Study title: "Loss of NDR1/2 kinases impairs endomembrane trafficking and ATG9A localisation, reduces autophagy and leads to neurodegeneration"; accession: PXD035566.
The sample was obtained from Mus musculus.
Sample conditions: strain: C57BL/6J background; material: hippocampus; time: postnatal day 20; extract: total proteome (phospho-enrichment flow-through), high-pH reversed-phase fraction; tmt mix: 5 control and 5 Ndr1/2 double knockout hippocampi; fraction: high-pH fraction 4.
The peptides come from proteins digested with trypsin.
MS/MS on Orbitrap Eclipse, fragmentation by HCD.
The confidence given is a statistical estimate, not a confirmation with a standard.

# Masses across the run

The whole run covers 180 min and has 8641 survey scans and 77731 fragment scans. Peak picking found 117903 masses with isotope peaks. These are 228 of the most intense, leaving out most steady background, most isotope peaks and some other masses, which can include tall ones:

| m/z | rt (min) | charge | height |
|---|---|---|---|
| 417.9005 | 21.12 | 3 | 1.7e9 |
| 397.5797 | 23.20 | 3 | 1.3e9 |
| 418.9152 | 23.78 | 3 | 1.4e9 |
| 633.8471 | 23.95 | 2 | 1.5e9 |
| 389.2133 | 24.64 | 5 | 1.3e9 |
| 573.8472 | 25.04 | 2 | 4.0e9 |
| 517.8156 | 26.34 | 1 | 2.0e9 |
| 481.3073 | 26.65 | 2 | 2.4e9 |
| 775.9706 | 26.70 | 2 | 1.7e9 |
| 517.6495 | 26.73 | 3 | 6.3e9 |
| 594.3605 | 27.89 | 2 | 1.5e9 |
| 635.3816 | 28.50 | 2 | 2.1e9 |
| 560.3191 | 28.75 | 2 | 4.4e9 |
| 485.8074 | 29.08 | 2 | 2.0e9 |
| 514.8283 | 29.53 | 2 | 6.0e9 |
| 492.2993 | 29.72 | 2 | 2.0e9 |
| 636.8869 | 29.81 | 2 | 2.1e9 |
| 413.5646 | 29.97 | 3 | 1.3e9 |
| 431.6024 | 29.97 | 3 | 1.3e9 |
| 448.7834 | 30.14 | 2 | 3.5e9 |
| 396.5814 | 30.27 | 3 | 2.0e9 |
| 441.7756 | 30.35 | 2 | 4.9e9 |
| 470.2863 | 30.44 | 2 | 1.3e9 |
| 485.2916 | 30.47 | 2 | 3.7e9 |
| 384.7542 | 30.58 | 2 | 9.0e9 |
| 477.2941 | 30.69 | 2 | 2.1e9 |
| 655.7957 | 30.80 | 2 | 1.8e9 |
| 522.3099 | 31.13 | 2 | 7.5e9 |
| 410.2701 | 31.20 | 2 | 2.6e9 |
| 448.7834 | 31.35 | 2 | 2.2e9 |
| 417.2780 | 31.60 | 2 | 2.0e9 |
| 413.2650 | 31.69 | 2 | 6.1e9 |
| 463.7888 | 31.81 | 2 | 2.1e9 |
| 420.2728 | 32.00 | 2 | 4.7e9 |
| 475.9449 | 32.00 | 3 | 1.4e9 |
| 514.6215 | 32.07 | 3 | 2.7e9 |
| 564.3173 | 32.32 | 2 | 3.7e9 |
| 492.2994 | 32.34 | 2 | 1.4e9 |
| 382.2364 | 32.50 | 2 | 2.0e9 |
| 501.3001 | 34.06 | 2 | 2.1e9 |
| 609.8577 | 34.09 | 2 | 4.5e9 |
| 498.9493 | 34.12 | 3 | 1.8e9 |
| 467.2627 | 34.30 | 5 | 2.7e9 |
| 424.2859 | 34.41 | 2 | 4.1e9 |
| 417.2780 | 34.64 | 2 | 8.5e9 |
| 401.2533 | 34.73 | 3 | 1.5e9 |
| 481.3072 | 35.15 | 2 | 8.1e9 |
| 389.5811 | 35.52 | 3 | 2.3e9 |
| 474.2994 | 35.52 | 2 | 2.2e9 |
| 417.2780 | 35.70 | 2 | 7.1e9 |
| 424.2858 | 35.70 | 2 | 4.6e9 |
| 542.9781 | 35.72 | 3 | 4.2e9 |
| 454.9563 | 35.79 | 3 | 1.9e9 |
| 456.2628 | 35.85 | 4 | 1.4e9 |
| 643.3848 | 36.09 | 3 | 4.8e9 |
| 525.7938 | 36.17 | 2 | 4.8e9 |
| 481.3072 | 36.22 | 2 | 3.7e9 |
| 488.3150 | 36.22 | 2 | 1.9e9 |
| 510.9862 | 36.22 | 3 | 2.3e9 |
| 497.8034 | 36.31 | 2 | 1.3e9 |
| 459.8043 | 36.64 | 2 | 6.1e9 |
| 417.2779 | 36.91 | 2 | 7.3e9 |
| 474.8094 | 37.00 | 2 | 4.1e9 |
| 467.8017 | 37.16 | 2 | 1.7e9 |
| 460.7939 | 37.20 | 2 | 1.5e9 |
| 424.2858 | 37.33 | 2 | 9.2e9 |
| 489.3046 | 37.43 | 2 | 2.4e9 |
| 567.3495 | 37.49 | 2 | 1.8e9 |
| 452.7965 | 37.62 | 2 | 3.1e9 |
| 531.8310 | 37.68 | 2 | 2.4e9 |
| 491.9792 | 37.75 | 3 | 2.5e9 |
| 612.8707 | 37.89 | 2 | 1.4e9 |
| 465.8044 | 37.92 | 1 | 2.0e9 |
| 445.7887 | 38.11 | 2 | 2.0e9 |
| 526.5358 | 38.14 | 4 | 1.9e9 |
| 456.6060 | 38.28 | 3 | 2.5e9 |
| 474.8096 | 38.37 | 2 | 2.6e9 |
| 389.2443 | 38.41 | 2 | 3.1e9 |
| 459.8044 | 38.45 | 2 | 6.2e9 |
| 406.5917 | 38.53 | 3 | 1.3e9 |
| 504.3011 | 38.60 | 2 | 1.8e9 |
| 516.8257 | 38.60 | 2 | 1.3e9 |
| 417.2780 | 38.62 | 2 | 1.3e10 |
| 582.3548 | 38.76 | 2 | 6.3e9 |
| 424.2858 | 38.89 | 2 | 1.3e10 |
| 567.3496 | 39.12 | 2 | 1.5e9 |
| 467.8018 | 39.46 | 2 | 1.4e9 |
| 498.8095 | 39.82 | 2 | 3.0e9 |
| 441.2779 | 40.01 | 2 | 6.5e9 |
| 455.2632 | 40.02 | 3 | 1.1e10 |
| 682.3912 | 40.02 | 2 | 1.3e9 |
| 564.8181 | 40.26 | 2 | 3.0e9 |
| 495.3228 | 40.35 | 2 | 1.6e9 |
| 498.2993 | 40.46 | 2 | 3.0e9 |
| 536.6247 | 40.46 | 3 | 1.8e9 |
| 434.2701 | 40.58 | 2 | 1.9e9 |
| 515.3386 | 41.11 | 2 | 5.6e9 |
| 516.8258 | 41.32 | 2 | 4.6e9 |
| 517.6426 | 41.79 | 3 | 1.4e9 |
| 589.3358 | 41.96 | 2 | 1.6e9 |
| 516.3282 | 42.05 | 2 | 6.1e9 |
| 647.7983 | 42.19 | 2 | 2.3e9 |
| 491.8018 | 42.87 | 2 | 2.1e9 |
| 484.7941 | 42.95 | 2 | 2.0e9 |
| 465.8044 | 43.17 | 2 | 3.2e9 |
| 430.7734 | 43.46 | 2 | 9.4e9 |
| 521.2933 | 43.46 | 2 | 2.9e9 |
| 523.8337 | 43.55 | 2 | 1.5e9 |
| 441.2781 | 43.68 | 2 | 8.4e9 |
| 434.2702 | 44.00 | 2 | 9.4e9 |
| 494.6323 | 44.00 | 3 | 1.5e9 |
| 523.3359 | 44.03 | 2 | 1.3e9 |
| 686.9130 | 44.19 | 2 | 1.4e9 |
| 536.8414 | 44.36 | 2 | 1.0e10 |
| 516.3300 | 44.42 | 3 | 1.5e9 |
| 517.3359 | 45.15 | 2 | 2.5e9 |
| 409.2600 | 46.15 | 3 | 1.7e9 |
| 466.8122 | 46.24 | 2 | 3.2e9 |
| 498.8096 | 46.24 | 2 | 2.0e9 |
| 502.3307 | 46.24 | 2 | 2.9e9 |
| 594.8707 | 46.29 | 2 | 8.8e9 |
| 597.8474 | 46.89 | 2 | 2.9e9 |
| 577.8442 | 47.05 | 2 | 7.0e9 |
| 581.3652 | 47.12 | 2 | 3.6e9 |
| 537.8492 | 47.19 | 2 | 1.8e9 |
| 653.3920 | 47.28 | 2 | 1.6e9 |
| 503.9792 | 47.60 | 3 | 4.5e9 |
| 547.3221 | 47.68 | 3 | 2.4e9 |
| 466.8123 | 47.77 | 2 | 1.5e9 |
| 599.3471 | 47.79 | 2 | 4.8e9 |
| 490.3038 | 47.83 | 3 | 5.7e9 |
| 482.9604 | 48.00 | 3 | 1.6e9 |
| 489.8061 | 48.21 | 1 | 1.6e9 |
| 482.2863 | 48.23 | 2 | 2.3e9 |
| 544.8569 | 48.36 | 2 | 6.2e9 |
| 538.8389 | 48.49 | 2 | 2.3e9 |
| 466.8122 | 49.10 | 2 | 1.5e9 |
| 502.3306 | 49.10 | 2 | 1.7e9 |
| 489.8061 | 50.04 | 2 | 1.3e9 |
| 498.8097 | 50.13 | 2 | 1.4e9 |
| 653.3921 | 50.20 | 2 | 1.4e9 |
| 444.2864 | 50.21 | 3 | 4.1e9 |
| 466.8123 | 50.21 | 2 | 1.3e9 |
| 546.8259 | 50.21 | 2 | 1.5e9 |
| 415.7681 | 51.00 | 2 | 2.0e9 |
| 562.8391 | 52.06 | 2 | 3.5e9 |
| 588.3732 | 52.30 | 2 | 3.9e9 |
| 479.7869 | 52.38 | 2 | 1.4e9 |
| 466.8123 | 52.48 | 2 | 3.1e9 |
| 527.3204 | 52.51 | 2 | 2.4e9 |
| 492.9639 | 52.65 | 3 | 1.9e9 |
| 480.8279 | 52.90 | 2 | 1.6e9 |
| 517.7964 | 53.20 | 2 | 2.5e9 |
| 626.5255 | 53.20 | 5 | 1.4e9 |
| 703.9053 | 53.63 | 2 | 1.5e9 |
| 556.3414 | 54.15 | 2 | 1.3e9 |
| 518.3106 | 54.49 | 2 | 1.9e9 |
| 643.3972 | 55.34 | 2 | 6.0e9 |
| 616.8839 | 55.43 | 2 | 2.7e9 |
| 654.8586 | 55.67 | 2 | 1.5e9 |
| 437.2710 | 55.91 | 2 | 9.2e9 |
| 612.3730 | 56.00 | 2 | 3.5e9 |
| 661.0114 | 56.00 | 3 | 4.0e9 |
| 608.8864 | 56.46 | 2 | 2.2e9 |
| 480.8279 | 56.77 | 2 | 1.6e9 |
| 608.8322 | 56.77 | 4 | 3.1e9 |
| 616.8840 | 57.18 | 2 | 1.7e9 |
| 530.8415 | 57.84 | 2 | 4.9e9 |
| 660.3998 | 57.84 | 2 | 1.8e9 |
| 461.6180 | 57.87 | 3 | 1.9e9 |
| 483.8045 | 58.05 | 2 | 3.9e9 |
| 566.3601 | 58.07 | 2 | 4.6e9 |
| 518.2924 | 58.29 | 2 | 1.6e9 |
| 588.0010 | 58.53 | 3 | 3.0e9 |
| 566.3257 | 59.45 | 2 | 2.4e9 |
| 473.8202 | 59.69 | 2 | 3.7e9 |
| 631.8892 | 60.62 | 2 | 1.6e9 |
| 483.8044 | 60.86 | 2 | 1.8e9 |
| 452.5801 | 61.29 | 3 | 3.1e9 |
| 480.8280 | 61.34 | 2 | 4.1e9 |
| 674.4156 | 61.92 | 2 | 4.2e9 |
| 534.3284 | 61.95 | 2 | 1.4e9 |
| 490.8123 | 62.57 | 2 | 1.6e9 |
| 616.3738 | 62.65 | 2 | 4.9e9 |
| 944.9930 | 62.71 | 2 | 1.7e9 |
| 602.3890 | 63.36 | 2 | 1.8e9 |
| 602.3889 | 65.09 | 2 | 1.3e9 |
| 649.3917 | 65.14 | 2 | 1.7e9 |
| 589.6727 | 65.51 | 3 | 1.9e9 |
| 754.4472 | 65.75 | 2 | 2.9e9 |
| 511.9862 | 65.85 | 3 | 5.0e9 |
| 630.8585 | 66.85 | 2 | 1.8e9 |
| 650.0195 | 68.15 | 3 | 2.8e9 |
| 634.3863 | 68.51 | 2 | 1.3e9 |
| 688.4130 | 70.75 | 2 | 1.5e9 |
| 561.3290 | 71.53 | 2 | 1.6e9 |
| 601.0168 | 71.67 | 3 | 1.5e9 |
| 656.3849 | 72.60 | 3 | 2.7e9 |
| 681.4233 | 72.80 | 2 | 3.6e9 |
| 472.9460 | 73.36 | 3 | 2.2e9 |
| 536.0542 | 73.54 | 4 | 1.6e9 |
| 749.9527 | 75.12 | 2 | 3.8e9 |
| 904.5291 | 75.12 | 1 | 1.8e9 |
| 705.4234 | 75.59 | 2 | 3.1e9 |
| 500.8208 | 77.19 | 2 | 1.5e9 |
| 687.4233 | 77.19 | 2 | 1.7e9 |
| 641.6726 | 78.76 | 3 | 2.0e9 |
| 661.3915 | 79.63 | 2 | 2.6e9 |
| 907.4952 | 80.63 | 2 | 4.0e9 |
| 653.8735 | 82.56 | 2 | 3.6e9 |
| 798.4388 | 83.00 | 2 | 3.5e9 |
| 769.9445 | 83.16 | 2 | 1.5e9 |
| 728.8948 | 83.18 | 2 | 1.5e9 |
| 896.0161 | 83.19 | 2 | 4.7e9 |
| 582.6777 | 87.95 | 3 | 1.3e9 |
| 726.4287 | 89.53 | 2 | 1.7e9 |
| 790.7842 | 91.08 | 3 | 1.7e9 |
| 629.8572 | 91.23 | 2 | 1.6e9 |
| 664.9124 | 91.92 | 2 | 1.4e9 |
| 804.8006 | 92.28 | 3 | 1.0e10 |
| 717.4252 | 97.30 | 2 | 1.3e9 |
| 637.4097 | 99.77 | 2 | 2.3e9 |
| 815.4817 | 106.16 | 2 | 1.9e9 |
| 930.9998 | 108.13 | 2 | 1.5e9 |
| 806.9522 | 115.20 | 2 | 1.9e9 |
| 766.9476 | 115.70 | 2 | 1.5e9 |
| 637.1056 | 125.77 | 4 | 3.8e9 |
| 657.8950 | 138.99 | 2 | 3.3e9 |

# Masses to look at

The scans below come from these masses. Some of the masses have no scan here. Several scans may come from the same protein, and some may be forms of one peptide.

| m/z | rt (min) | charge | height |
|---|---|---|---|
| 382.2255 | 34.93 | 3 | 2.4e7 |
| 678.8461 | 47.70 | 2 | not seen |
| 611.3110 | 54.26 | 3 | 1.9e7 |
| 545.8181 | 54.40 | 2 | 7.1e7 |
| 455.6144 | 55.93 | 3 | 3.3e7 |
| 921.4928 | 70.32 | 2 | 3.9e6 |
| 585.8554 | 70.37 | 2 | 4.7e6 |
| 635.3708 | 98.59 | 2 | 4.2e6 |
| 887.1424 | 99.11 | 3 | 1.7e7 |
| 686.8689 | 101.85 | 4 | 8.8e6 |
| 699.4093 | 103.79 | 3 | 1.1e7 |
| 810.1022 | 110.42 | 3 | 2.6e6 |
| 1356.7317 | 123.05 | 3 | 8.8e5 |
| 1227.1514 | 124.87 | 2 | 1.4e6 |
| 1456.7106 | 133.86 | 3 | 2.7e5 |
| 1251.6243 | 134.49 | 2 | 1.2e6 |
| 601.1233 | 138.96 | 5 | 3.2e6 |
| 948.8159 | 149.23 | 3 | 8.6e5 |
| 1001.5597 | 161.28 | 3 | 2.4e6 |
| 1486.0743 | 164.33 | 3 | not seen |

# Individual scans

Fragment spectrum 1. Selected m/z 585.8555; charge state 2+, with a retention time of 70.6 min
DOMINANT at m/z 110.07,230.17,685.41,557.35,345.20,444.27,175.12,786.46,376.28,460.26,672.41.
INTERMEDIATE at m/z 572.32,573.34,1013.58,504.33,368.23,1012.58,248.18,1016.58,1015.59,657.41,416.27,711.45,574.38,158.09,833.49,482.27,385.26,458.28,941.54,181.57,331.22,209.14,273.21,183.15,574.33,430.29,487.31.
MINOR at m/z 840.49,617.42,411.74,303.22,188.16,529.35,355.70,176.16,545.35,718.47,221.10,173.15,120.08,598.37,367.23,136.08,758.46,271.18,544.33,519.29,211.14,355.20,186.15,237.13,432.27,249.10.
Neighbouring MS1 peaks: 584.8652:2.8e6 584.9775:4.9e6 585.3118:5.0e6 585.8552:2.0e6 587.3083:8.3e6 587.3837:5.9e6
Candidate sequences:
- [TMT6plex]-TEIVNPLR (high)
Marked peaks:
* 230.17 = whole tag
* 175.12 = y1
* 786.46 = b5
* 460.26 = b2
* 672.41 = b4
* 573.34 = b3
* 368.23 = y3-NH3
* 711.45 = y6
* 158.09 = y1-NH3
* 482.27 = y4-NH3
* 385.26 = y3
* 331.22 = b1
* 840.49 = y7
* 303.22 = a1
* 545.35 = a3
* 598.37 = y5
* 758.46 = a5
* 271.18 = y2-NH3
* 432.27 = a2
Another precursor seems to contribute: [TMT6plex]-DVLQHVDTIQK[TMT6plex] [z=3] - y1 376.28, b2 444.27, y2 504.33, b3 557.35, y3 617.42, b4 685.41, y4 718.47, y5 833.49

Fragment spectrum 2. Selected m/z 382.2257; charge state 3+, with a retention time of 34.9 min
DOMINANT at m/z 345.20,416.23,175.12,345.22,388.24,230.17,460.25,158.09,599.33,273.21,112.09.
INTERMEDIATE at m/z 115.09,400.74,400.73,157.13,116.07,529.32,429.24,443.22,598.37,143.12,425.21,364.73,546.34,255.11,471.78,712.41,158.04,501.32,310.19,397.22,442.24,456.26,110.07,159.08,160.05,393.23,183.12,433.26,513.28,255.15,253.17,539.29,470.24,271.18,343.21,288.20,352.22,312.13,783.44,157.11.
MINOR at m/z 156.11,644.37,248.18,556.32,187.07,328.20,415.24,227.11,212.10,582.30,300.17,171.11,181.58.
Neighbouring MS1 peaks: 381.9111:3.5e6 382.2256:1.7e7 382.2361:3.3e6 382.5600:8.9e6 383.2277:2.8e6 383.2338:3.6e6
Candidate sequences:
- [TMT6plex]-DAIRDGLR (fairly high)
- [TMT6plex]-DALRDGLR (very low)
Marked peaks (top candidate):
* 345.20 = b1
* 416.23 = b2
* 175.12 = y1
* 345.22 = y3
* 388.24 = a2
* 230.17 = whole tag
* 460.25 = y4
* 158.09 = y1-NH3
* 599.33 = y5-NH3
* 112.09 = immonium R-NH3
* 400.74 = y7++
* 400.73 = b5++
* 529.32 = b3
* 429.24 = b6++
* 443.22 = y4-NH3
* 143.12 = GL-CO internal
* 712.41 = y6-NH3
* 501.32 = a3
* 442.24 = y4-H2O
* 456.26 = AIRD internal
* 271.18 = y2-NH3
* 343.21 = b4++
* 288.20 = y2
* 783.44 = y7-NH3
* 157.11 = y1-H2O
* 328.20 = y3-NH3
* 300.17 = y5-NH3++
* 171.11 = GL internal

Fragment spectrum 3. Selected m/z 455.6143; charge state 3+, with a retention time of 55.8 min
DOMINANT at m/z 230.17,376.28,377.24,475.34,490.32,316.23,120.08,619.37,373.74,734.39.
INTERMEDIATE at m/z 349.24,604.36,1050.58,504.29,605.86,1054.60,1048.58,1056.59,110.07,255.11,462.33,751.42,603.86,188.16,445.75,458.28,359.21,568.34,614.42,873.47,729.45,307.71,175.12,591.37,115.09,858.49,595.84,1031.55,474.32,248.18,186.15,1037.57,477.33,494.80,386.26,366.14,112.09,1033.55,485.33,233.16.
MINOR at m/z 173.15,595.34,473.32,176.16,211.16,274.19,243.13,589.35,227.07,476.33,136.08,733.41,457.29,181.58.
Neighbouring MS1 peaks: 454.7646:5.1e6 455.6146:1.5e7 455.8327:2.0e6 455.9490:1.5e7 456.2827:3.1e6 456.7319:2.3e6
Candidate sequences:
- [TMT6plex]-FIEDRVK[TMT6plex] (high)
Marked peaks:
* 230.17 = whole tag
* 376.28 = y1
* 377.24 = b1
* 475.34 = y2
* 490.32 = b2
* 316.23 = y3++
* 120.08 = immonium F
* 619.37 = b3
* 373.74 = y4++
* 734.39 = b4
* 349.24 = a1
* 462.33 = a2
* 445.75 = b5++
* 614.42 = y3-NH3
* 873.47 = b5-NH3
* 729.45 = y4-NH3
* 307.71 = y3-NH3++
* 591.37 = a3
* 858.49 = y5-NH3
* 494.80 = y6++
* 112.09 = immonium R-NH3
* 243.13 = IE internal

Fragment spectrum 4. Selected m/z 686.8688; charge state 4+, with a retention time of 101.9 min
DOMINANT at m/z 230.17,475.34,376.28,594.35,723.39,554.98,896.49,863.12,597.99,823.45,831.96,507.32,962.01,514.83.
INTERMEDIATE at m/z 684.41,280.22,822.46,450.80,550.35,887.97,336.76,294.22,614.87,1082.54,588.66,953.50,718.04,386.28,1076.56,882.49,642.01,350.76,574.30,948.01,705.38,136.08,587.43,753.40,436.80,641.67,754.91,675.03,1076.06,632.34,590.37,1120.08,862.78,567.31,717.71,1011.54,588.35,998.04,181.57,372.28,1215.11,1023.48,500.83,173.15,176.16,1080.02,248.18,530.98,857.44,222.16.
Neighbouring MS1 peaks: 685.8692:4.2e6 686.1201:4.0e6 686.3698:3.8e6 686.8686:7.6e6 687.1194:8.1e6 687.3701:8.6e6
Candidate sequences: not identified

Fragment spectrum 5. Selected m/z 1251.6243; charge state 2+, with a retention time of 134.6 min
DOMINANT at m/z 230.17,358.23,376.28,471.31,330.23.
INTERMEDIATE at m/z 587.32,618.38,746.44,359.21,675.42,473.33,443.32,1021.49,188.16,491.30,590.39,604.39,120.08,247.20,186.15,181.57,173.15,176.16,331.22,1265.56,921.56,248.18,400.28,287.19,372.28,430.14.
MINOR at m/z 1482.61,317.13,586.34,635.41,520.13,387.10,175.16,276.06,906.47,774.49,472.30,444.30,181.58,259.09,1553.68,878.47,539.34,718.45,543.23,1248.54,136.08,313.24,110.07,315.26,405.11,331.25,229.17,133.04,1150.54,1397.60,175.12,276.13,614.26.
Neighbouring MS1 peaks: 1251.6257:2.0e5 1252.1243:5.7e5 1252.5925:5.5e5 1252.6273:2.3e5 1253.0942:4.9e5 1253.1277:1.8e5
Candidate sequences:
- [TMT6plex]-QLFQC[Carbamidomethyl]DEDC[Carbamidomethyl]GVFVALDK[TMT6plex] (high)
Marked peaks:
* 230.17 = whole tag
* 358.23 = b1
* 376.28 = y1
* 471.31 = b2
* 330.23 = a1
* 618.38 = b3
* 746.44 = b4
* 675.42 = y4
* 443.32 = a2
* 1021.49 = b6
* 491.30 = y2
* 590.39 = a3
* 604.39 = y3
* 120.08 = immonium F
* 1265.56 = b8
* 921.56 = y6
* 1482.61 = b10
* 317.13 = C[Carbamidomethyl]GV internal
* 520.13 = C[Carbamidomethyl]DED internal
* 387.10 = C[Carbamidomethyl]DE-H2O internal
* 276.06 = C[Carbamidomethyl]D internal
* 906.47 = b5
* 774.49 = y5
* 878.47 = a5
* 718.45 = a4
* 1248.54 = b8-NH3
* 405.11 = C[Carbamidomethyl]DE internal
* 133.04 = immonium C(cam)
* 1150.54 = b7
* 276.13 = FQ internal

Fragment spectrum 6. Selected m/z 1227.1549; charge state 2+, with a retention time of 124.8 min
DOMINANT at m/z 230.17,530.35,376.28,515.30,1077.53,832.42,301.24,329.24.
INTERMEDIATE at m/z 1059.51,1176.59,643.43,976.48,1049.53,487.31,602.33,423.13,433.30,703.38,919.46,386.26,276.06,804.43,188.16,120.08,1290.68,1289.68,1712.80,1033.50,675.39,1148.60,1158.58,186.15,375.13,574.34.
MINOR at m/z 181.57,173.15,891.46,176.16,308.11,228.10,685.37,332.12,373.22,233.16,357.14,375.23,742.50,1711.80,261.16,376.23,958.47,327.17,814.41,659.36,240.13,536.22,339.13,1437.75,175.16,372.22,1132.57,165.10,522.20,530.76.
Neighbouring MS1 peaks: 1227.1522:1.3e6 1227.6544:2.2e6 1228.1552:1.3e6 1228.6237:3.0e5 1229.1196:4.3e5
Candidate sequences:
- [TMT6plex]-VGESTESGTVIFC[Carbamidomethyl]DVLPGK[TMT6plex] (high)
Marked peaks:
* 230.17 = whole tag
* 530.35 = y3
* 376.28 = y1
* 515.30 = b3
* 1077.53 = b9
* 832.42 = b6
* 301.24 = a1
* 329.24 = b1
* 1059.51 = b9-H2O
* 1176.59 = b10
* 643.43 = y4
* 976.48 = b8
* 1049.53 = a9
* 487.31 = a3
* 602.33 = b4
* 423.13 = FC[Carbamidomethyl]D internal
* 433.30 = y2
* 703.38 = b5
* 919.46 = b7
* 386.26 = b2
* 276.06 = C[Carbamidomethyl]D internal
* 804.43 = a6
* 120.08 = immonium F
* 1290.68 = b11 iso1
* 1289.68 = b11
* 675.39 = a5
* 1148.60 = a10
* 1158.58 = b10-H2O
* 375.13 = C[Carbamidomethyl]DV internal
* 574.34 = a4
* 891.46 = a7
* 308.11 = FC[Carbamidomethyl] internal
* 685.37 = b5-H2O
* 233.16 = IF-CO internal
* 742.50 = y5
* 1711.80 = b14
* 261.16 = IF internal
* 958.47 = b8-H2O
* 814.41 = b6-H2O
* 536.22 = IFC[Carbamidomethyl]D internal
* 522.20 = FC[Carbamidomethyl]DV internal

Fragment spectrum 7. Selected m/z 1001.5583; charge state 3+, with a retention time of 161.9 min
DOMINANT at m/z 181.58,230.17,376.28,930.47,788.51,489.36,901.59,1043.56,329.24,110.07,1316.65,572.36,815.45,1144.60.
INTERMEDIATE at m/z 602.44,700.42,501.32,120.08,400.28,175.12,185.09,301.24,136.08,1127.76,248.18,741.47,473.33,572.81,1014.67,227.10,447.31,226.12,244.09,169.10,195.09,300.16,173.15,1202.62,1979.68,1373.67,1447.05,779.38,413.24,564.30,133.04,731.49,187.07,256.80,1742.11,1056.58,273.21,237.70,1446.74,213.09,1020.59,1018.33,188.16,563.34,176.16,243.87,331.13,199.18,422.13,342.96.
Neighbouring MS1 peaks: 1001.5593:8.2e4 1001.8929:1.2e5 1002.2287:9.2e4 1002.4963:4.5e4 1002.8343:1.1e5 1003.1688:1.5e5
Candidate sequences:
- [TMT6plex]-VATAQDDITGDGTTSNVLIIGELLK[TMT6plex] (high)
Marked peaks:
* 230.17 = whole tag
* 376.28 = y1
* 930.47 = b7
* 788.51 = y5
* 489.36 = y2
* 901.59 = y6
* 1043.56 = b8
* 329.24 = b1
* 1316.65 = b11
* 572.36 = b4
* 815.45 = b6
* 1144.60 = b9
* 602.44 = y3
* 700.42 = b5
* 501.32 = b3
* 400.28 = b2
* 301.24 = a1
* 1127.76 = y8
* 473.33 = a3
* 1014.67 = y7
* 244.09 = QD internal
* 300.16 = IGE internal
* 1373.67 = b12
* 413.24 = IIGE internal
* 731.49 = y4
* 187.07 = GE internal
* 331.13 = TGDG internal

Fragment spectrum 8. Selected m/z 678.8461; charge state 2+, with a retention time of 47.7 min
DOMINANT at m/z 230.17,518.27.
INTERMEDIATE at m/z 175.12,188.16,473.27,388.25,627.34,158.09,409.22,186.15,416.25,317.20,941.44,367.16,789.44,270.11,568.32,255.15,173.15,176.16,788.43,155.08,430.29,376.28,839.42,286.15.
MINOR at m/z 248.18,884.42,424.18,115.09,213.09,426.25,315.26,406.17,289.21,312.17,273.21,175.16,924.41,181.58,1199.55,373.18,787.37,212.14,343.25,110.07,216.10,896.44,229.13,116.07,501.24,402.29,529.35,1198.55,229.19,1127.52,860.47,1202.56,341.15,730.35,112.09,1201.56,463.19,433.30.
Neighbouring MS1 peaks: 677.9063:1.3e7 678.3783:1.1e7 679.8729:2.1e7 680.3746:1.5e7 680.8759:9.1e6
Candidate sequences:
- [TMT6plex]-WGPGPDGASGAR (high)
Marked peaks:
* 230.17 = whole tag
* 518.27 = y6
* 175.12 = y1
* 473.27 = b2
* 388.25 = a1
* 627.34 = b4
* 158.09 = y1-NH3
* 416.25 = b1
* 941.44 = y11
* 367.16 = PGPD internal
* 270.11 = GPD internal
* 839.42 = b6
* 286.15 = y3-NH3
* 884.42 = y10
* 424.18 = PGPDG internal
* 924.41 = y11-NH3
* 373.18 = y4-NH3
* 787.37 = y9
* 216.10 = GAS internal
* 896.44 = b7
* 229.13 = y2-NH3
* 501.24 = y6-NH3
* 341.15 = PDGA internal
* 730.35 = y8
* 112.09 = immonium R-NH3

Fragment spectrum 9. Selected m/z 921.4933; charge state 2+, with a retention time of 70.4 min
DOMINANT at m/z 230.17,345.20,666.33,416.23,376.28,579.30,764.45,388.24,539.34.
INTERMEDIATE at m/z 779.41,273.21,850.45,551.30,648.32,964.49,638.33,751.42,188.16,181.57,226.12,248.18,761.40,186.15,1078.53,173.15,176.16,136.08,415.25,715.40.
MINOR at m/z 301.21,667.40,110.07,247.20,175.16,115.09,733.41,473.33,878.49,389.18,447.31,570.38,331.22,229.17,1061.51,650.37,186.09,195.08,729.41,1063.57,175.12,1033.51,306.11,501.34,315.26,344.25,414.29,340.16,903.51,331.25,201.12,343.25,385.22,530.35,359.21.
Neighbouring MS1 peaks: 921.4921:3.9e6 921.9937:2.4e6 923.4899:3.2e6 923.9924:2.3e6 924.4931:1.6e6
Candidate sequences:
- [TMT6plex]-DAYSLANNPQYK[TMT6plex] (high)
Marked peaks:
* 230.17 = whole tag
* 345.20 = b1
* 666.33 = b4
* 416.23 = b2
* 376.28 = y1
* 579.30 = b3
* 764.45 = y4
* 388.24 = a2
* 539.34 = y2
* 779.41 = b5
* 850.45 = b6
* 551.30 = a3
* 648.32 = b4-H2O
* 964.49 = b7
* 638.33 = a4
* 751.42 = a5
* 226.12 = PQ internal
* 761.40 = b5-H2O
* 1078.53 = b8
* 136.08 = immonium Y
* 667.40 = y3
* 878.49 = y5
* 389.18 = PQY internal
* 1061.51 = b8-NH3
* 650.37 = y3-NH3
* 186.09 = AN internal
* 1063.57 = y7
* 340.16 = NPQ internal
* 201.12 = SL internal

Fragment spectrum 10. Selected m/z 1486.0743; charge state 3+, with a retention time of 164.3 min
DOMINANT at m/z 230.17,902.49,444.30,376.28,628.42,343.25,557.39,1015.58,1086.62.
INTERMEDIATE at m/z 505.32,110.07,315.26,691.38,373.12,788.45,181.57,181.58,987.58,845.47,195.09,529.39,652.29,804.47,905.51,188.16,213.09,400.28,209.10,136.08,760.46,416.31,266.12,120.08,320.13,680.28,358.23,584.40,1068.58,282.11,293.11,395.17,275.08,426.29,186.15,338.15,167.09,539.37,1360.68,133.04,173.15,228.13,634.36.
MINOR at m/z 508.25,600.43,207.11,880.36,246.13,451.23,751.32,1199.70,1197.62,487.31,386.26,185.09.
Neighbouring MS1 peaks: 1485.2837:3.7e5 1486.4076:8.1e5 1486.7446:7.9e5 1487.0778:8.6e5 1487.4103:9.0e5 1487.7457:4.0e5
Candidate sequences:
- [TMT6plex]-LTLAC[Carbamidomethyl]GGIALNSFDDLNPDC[Carbamidomethyl]LGHAELVYEYTLGEEK[TMT6plex] (high)
Marked peaks:
* 230.17 = whole tag
* 902.49 = b7
* 444.30 = b2
* 376.28 = y1
* 628.42 = b4
* 343.25 = b1
* 557.39 = b3
* 1015.58 = b8
* 1086.62 = b9
* 505.32 = y2
* 110.07 = immonium H
* 315.26 = a1
* 691.38 = y4
* 373.12 = PDC[Carbamidomethyl] internal
* 788.45 = b5
* 987.58 = a8
* 845.47 = b6
* 195.09 = GH internal
* 529.39 = a3
* 804.47 = y5
* 905.51 = y6
* 213.09 = PD internal
* 209.10 = HA internal
* 136.08 = immonium Y
* 760.46 = a5
* 416.31 = a2
* 266.12 = GHA internal
* 120.08 = immonium F
* 320.13 = HAE-H2O internal
* 680.28 = PDC[Carbamidomethyl]LGH internal
* 1068.58 = y7
* 293.11 = YE internal
* 395.17 = GHAE internal
* 275.08 = C[Carbamidomethyl]GG internal
* 426.29 = b2-H2O
* 338.15 = HAE internal
* 167.09 = GH-CO internal
* 539.37 = b3-H2O
* 1360.68 = y9
* 133.04 = immonium C(cam)
* 228.13 = LN internal
* 634.36 = y3
* 600.43 = a4
* 451.23 = HAEL internal
* 1199.70 = b10
* 1197.62 = y8
* 487.31 = y2-H2O
* 185.09 = PD-CO internal

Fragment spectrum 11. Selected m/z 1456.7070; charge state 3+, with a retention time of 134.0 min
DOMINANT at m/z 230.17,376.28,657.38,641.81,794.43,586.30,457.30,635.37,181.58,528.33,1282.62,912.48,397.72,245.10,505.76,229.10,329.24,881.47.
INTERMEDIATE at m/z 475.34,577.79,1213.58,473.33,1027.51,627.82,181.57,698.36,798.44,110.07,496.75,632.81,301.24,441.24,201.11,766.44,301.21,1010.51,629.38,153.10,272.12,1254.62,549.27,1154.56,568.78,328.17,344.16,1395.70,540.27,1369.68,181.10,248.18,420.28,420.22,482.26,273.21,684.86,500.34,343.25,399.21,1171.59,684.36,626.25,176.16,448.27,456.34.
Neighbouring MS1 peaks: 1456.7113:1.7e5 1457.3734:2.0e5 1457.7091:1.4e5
Candidate sequences:
- [TMT6plex]-VQAEHSESGQLVGVDLSTGEPMVAAEM[Oxidation]GVWDNYC[Carbamidomethyl]VK[TMT6plex] with an M+1 precursor (low)
- [TMT6plex]-VQAEHSESGQLVGVDLSTGEPM[Oxidation]VAAEMGVWDNYC[Carbamidomethyl]VK[TMT6plex] with an M+1 precursor (low)
Marked peaks (top candidate):
* 230.17 = whole tag
* 376.28 = y1
* 657.38 = b4
* 641.81 = b10++
* 794.43 = b5
* 457.30 = b2
* 635.37 = y3
* 528.33 = b3
* 1282.62 = b10
* 912.48 = y5
* 397.72 = b5++
* 505.76 = b7++
* 229.10 = PM internal
* 329.24 = b1
* 881.47 = b6
* 475.34 = y2
* 577.79 = b9++
* 1213.58 = y7
* 1027.51 = y6
* 698.36 = b11++
* 798.44 = y4
* 110.07 = immonium H
* 496.75 = b7-H2O++
* 632.81 = b10-H2O++
* 301.24 = a1
* 441.24 = b6++
* 201.11 = PM-CO internal
* 766.44 = a5
* 1010.51 = b7
* 629.38 = a4
* 272.12 = GVD internal
* 1254.62 = a10
* 549.27 = b8++
* 1154.56 = b9
* 568.78 = b9-H2O++
* 328.17 = PMV internal
* 1395.70 = b11
* 540.27 = b8-H2O++
* 1369.68 = y9
* 500.34 = a3
* 399.21 = PMVA internal

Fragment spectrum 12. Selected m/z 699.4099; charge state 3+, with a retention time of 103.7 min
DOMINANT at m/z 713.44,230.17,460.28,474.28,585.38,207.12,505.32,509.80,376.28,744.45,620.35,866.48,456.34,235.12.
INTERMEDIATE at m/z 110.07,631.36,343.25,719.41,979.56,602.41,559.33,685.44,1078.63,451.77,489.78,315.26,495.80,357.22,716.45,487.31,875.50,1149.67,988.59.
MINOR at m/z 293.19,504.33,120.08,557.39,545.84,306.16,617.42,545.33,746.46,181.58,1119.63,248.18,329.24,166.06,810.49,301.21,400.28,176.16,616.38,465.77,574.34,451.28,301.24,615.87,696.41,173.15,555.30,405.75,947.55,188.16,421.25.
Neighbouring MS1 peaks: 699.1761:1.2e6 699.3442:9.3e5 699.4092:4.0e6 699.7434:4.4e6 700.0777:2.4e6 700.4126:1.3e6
Candidate sequences:
- [TMT6plex]-ILEQPHAVLFVDEK[TMT6plex] (high)
Marked peaks:
* 713.44 = b4
* 230.17 = whole tag
* 474.28 = b6++
* 585.38 = b3
* 207.12 = PH-CO internal
* 505.32 = y2
* 509.80 = b7++
* 376.28 = y1
* 620.35 = y3
* 866.48 = y5
* 456.34 = b2
* 235.12 = PH internal
* 110.07 = immonium H
* 343.25 = b1
* 719.41 = y4
* 979.56 = y6
* 559.33 = b8++
* 685.44 = a4
* 1078.63 = y7
* 315.26 = a1
* 487.31 = y2-H2O
* 1149.67 = y8
* 120.08 = immonium F
* 557.39 = a3
* 306.16 = PHA internal
* 810.49 = b5
* 616.38 = b9++ iso1
* 465.77 = b6-NH3++
* 615.87 = b9++
* 696.41 = b4-NH3
* 947.55 = b6
* 421.25 = HAVL internal

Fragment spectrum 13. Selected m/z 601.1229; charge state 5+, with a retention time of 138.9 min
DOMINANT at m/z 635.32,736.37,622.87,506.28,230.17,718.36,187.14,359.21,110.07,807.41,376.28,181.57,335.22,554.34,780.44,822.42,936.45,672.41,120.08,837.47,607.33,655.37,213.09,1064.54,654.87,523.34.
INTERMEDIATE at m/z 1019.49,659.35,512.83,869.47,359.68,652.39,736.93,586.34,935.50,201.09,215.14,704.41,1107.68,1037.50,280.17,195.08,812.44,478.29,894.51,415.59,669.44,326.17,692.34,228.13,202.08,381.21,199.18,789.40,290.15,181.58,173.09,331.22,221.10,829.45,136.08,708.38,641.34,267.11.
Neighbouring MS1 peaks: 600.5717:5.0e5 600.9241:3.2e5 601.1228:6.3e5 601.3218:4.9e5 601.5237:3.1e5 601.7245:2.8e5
Candidate sequences: no reliable match

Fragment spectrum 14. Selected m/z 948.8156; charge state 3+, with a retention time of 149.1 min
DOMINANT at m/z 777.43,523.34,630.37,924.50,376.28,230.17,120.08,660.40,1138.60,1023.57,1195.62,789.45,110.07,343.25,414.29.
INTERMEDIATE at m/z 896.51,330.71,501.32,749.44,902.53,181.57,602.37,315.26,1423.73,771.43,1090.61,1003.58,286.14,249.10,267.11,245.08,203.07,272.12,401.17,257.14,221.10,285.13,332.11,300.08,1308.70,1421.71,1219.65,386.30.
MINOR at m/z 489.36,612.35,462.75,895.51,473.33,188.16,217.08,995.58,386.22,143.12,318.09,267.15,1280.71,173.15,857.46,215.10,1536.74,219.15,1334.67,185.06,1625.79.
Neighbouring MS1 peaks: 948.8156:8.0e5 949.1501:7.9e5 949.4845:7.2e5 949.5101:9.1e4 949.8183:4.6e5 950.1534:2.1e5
Candidate sequences:
- [TMT6plex]-LASEFFVDGLDSDESTLEHFK[TMT6plex] (high)
Marked peaks:
* 777.43 = b5
* 523.34 = y2
* 630.37 = b4
* 924.50 = b6
* 376.28 = y1
* 230.17 = whole tag
* 120.08 = immonium F
* 660.40 = y3
* 1138.60 = b8
* 1023.57 = b7
* 1195.62 = b9
* 789.45 = y4
* 110.07 = immonium H
* 343.25 = b1
* 414.29 = b2
* 896.51 = a6
* 330.71 = y3++
* 501.32 = b3
* 749.44 = a5
* 902.53 = y5
* 602.37 = a4
* 315.26 = a1
* 1423.73 = b11
* 771.43 = y4-H2O
* 1090.61 = y7
* 1003.58 = y6
* 286.14 = DGL internal
* 249.10 = EH-H2O internal
* 267.11 = EH internal
* 245.08 = DE internal
* 203.07 = DS internal
* 272.12 = VDG internal
* 401.17 = DGLD internal
* 257.14 = HF-CO internal
* 285.13 = HF internal
* 332.11 = SDE internal
* 300.08 = DSD-H2O internal
* 1308.70 = b10
* 1421.71 = y10
* 1219.65 = y8
* 386.30 = a2
* 612.35 = b4-H2O
* 473.33 = a3
* 217.08 = SE internal
* 995.58 = a7
* 386.22 = y4-H2O++
* 318.09 = DSD internal
* 1280.71 = a10
* 215.10 = VD internal
* 1536.74 = y11
* 1334.67 = y9
* 185.06 = DS-H2O internal
* 1625.79 = b13

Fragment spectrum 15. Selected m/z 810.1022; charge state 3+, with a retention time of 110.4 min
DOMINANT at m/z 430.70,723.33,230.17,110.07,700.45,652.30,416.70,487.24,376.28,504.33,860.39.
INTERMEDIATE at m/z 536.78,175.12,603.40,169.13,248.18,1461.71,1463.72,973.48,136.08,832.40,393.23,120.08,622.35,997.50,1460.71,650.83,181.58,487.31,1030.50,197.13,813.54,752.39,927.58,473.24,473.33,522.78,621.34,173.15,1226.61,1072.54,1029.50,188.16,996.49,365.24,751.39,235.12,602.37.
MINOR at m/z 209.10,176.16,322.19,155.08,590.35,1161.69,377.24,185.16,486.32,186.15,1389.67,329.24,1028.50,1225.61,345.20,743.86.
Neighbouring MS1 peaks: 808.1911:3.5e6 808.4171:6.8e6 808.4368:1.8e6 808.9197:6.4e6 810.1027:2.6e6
Candidate sequences:
- [TMT6plex]-FC[Carbamidomethyl]DAHLVLDGEEIPVQK[TMT6plex] (high)
Marked peaks:
* 430.70 = b5++
* 723.33 = b4
* 230.17 = whole tag
* 110.07 = immonium H
* 700.45 = y4
* 652.30 = b3
* 487.24 = b6++
* 376.28 = y1
* 504.33 = y2
* 860.39 = b5
* 536.78 = b7++
* 603.40 = y3
* 169.13 = PV-CO internal
* 973.48 = b6
* 832.40 = a5
* 120.08 = immonium F
* 650.83 = b9++
* 487.31 = y2-NH3
* 197.13 = PV internal
* 813.54 = y5
* 1072.54 = b7
* 209.10 = AH internal
* 322.19 = AHL internal
* 377.24 = b1
* 486.32 = y2-H2O
* 743.86 = b11++

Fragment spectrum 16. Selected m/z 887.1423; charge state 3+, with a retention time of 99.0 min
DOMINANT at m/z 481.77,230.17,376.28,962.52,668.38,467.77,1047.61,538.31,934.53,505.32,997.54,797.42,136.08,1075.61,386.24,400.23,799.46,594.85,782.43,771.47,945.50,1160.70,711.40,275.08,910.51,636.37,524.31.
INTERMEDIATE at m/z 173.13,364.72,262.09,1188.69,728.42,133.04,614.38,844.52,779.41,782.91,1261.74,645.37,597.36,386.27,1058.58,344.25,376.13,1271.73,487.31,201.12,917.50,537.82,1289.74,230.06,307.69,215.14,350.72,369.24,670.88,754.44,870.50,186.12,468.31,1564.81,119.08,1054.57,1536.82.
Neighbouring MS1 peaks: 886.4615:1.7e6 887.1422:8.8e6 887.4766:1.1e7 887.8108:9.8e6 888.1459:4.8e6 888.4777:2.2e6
Candidate sequences:
- [TMT6plex]-RVENAYILTC[Carbamidomethyl]NVSLEYEK[TMT6plex] (high)
Marked peaks:
* 481.77 = b6++
* 230.17 = whole tag
* 376.28 = y1
* 962.52 = b6
* 668.38 = y3
* 1047.61 = a7
* 538.31 = b7++
* 934.53 = a6
* 505.32 = y2
* 997.54 = y6
* 797.42 = y4
* 136.08 = immonium Y
* 1075.61 = b7
* 400.23 = b5++
* 799.46 = b5
* 594.85 = b8++
* 782.43 = b5-NH3
* 771.47 = a5
* 945.50 = b6-NH3
* 1160.70 = a8
* 711.40 = b4-NH3
* 275.08 = C[Carbamidomethyl]N internal
* 910.51 = y5
* 636.37 = b9-H2O++
* 173.13 = SL-CO internal
* 364.72 = b4++
* 262.09 = TC[Carbamidomethyl] internal
* 1188.69 = b8
* 728.42 = b4
* 133.04 = immonium C(cam)
* 614.38 = b3
* 779.41 = y4-H2O
* 1261.74 = a9
* 645.37 = b9++
* 597.36 = b3-NH3
* 386.27 = b1
* 1058.58 = b7-NH3
* 376.13 = TC[Carbamidomethyl]N internal
* 1271.73 = b9-H2O
* 487.31 = y2-H2O
* 201.12 = SL internal
* 1289.74 = b9
* 307.69 = b3++
* 215.14 = LT internal
* 468.31 = b2-NH3

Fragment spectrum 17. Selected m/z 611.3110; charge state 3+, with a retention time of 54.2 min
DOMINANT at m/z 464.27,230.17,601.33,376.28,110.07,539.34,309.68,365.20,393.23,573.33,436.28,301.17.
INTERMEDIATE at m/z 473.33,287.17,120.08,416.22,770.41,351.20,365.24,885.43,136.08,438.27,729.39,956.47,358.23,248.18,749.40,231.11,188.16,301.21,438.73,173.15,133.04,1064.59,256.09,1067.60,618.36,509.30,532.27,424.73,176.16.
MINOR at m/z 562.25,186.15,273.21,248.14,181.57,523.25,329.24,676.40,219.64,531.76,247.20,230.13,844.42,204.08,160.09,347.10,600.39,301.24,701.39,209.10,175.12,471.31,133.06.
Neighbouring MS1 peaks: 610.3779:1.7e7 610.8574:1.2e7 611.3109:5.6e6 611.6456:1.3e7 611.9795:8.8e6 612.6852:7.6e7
Candidate sequences:
- [TMT6plex]-YAHQFADC[Carbamidomethyl]AYK[TMT6plex] (high)
Marked peaks:
* 464.27 = b2
* 230.17 = whole tag
* 601.33 = b3
* 376.28 = y1
* 110.07 = immonium H
* 539.34 = y2
* 365.20 = b4++
* 393.23 = b1
* 573.33 = a3
* 436.28 = a2
* 301.17 = b3++
* 120.08 = immonium F
* 770.41 = y4
* 365.24 = a1
* 885.43 = y5
* 136.08 = immonium Y
* 729.39 = b4
* 956.47 = y6
* 438.73 = b5++
* 133.04 = immonium C(cam)
* 523.25 = b7-NH3++
* 531.76 = b7++
* 347.10 = ADC[Carbamidomethyl] internal
* 701.39 = a4
* 209.10 = AH internal

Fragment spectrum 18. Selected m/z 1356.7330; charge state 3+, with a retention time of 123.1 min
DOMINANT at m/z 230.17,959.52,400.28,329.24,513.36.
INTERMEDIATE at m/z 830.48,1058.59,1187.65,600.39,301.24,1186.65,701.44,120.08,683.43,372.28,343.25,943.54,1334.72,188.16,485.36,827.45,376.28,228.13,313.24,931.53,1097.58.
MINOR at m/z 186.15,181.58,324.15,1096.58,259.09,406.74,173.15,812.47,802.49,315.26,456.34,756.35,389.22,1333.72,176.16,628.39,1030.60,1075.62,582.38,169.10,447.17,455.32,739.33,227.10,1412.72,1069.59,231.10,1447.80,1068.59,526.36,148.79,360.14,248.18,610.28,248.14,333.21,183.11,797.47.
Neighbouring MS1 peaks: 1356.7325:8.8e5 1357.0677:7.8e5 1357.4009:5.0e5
Candidate sequences:
- [TMT6plex]-VAISTEEVQFLIPPESQAEK[TMT6plex]PEAGDK[TMT6plex]PAAAEQ with an M+1 precursor (fairly high)
Marked peaks:
* 230.17 = whole tag
* 959.52 = b7
* 400.28 = b2
* 329.24 = b1
* 513.36 = b3
* 830.48 = b6
* 1058.59 = b8
* 1187.65 = b9 iso1
* 600.39 = b4
* 301.24 = a1
* 1186.65 = b9
* 701.44 = b5
* 120.08 = immonium F
* 683.43 = b5-H2O
* 372.28 = a2
* 943.54 = y7
* 1334.72 = b10 iso1
* 485.36 = a3
* 827.45 = PEAGDK[TMT6plex] internal
* 228.13 = VQ internal
* 931.53 = a7
* 1097.58 = y9-H2O
* 324.15 = PPE internal
* 259.09 = y2-NH3
* 812.47 = b6-H2O
* 802.49 = a6
* 389.22 = QFL internal
* 1333.72 = b10
* 1030.60 = a8
* 582.38 = b4-H2O
* 169.10 = PA internal
* 447.17 = STEE internal
* 455.32 = K[TMT6plex]P internal
* 227.10 = PE internal
* 1412.72 = y12
* 231.10 = TE internal
* 526.36 = K[TMT6plex]PA internal
* 360.14 = TEE internal
* 610.28 = PPESQA internal

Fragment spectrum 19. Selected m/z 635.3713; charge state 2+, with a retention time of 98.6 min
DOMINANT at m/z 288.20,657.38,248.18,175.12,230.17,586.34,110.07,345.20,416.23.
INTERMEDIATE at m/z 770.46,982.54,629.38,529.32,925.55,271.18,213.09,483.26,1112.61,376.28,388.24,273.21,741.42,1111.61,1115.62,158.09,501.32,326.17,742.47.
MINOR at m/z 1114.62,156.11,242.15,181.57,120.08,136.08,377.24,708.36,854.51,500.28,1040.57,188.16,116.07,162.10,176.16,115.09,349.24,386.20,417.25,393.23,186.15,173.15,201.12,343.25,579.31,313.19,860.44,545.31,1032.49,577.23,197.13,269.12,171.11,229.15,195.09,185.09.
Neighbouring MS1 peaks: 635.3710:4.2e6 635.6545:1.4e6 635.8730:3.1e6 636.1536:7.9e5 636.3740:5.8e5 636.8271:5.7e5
Candidate sequences:
- [TMT6plex]-DALGALPDLR (high)
Marked peaks:
* 288.20 = y2
* 657.38 = b5
* 175.12 = y1
* 230.17 = whole tag
* 586.34 = b4
* 345.20 = b1
* 416.23 = b2
* 770.46 = b6
* 982.54 = b8
* 629.38 = a5
* 529.32 = b3
* 925.55 = y9
* 271.18 = y2-NH3
* 213.09 = PD internal
* 483.26 = y4-NH3
* 388.24 = a2
* 741.42 = y7
* 158.09 = y1-NH3
* 501.32 = a3
* 326.17 = LPD internal
* 742.47 = a6
* 242.15 = ALG internal
* 854.51 = y8
* 500.28 = y4
* 386.20 = y3-NH3
* 313.19 = ALGA internal
* 171.11 = LG internal
* 185.09 = PD-CO internal

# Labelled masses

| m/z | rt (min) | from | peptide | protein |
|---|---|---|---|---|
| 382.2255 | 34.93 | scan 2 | [TMT6plex]-DAIRDGLR | Cct6a (or a close relative) |
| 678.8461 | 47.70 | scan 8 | [TMT6plex]-WGPGPDGASGAR | Islr2 |
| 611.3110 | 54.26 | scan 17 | [TMT6plex]-YAHQFADC[Carbamidomethyl]AYK[TMT6plex] | Islr2 |
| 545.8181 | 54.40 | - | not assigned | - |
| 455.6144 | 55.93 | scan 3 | [TMT6plex]-FIEDRVK[TMT6plex] | Cct6a |
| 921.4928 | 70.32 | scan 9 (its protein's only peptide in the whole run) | [TMT6plex]-DAYSLANNPQYK[TMT6plex] | Capn7 (rests on one peptide) |
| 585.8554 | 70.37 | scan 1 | [TMT6plex]-TEIVNPLR | Cyld |
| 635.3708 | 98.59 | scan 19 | [TMT6plex]-DALGALPDLR | Islr2 |
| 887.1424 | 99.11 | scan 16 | [TMT6plex]-RVENAYILTC[Carbamidomethyl]NVSLEYEK[TMT6plex] | Cct6a |
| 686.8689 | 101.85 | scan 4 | not assigned | - |
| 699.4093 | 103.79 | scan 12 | [TMT6plex]-ILEQPHAVLFVDEK[TMT6plex] | Cyld |
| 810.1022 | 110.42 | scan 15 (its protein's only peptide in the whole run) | [TMT6plex]-FC[Carbamidomethyl]DAHLVLDGEEIPVQK[TMT6plex] | Gan (rests on one peptide) |
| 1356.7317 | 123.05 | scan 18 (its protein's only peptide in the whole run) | [TMT6plex]-VAISTEEVQFLIPPESQAEK[TMT6plex]PEAGDK[TMT6plex]PAAAEQ with an M+1 precursor | Ccdc32 (rests on one peptide) |
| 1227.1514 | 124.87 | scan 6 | [TMT6plex]-VGESTESGTVIFC[Carbamidomethyl]DVLPGK[TMT6plex] | Cyld |
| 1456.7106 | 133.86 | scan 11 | [TMT6plex]-VQAEHSESGQLVGVDLSTGEPMVAAEM[Oxidation]GVWDNYC[Carbamidomethyl]VK[TMT6plex] with an M+1 precursor (site uncertain) | Cct6a |
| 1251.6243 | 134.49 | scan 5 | [TMT6plex]-QLFQC[Carbamidomethyl]DEDC[Carbamidomethyl]GVFVALDK[TMT6plex] | Cyld |
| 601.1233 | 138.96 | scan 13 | not assigned | - |
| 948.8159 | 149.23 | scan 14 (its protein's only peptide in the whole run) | [TMT6plex]-LASEFFVDGLDSDESTLEHFK[TMT6plex] | Ccdc32 (rests on one peptide) |
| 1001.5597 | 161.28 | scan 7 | [TMT6plex]-VATAQDDITGDGTTSNVLIIGELLK[TMT6plex] | Cct6a |
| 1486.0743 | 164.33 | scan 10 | [TMT6plex]-LTLAC[Carbamidomethyl]GGIALNSFDDLNPDC[Carbamidomethyl]LGHAELVYEYTLGEEK[TMT6plex] | a variant or close relative of Cct6a |

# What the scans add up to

- Scans 1, 5, 6 and 12: 4 peptides of Ubiquitin carboxyl-terminal hydrolase CYLD (Cyld, Q80TQ2). These scans cover residues 74-87, 185-201, 240-258 and 638-645 of its 952 residues.
- Scans 2, 3, 7, 10, 11 and 16: 6 peptides of T-complex protein 1 subunit zeta (Cct6a, P80317) or of its close relatives.
- Scans 8, 17 and 19: 3 peptides of Immunoglobulin superfamily containing leucine-rich repeat protein 2 (Islr2, Q5RKR3). These scans cover residues 30-40, 141-150 and 509-520 of its 745 residues.
- Scans 14 and 18: 2 peptides of Coiled-coil domain containing 32 (Ccdc32, Q3UHY7). These scans cover residues 120-140 and 148-179 of its 179 residues.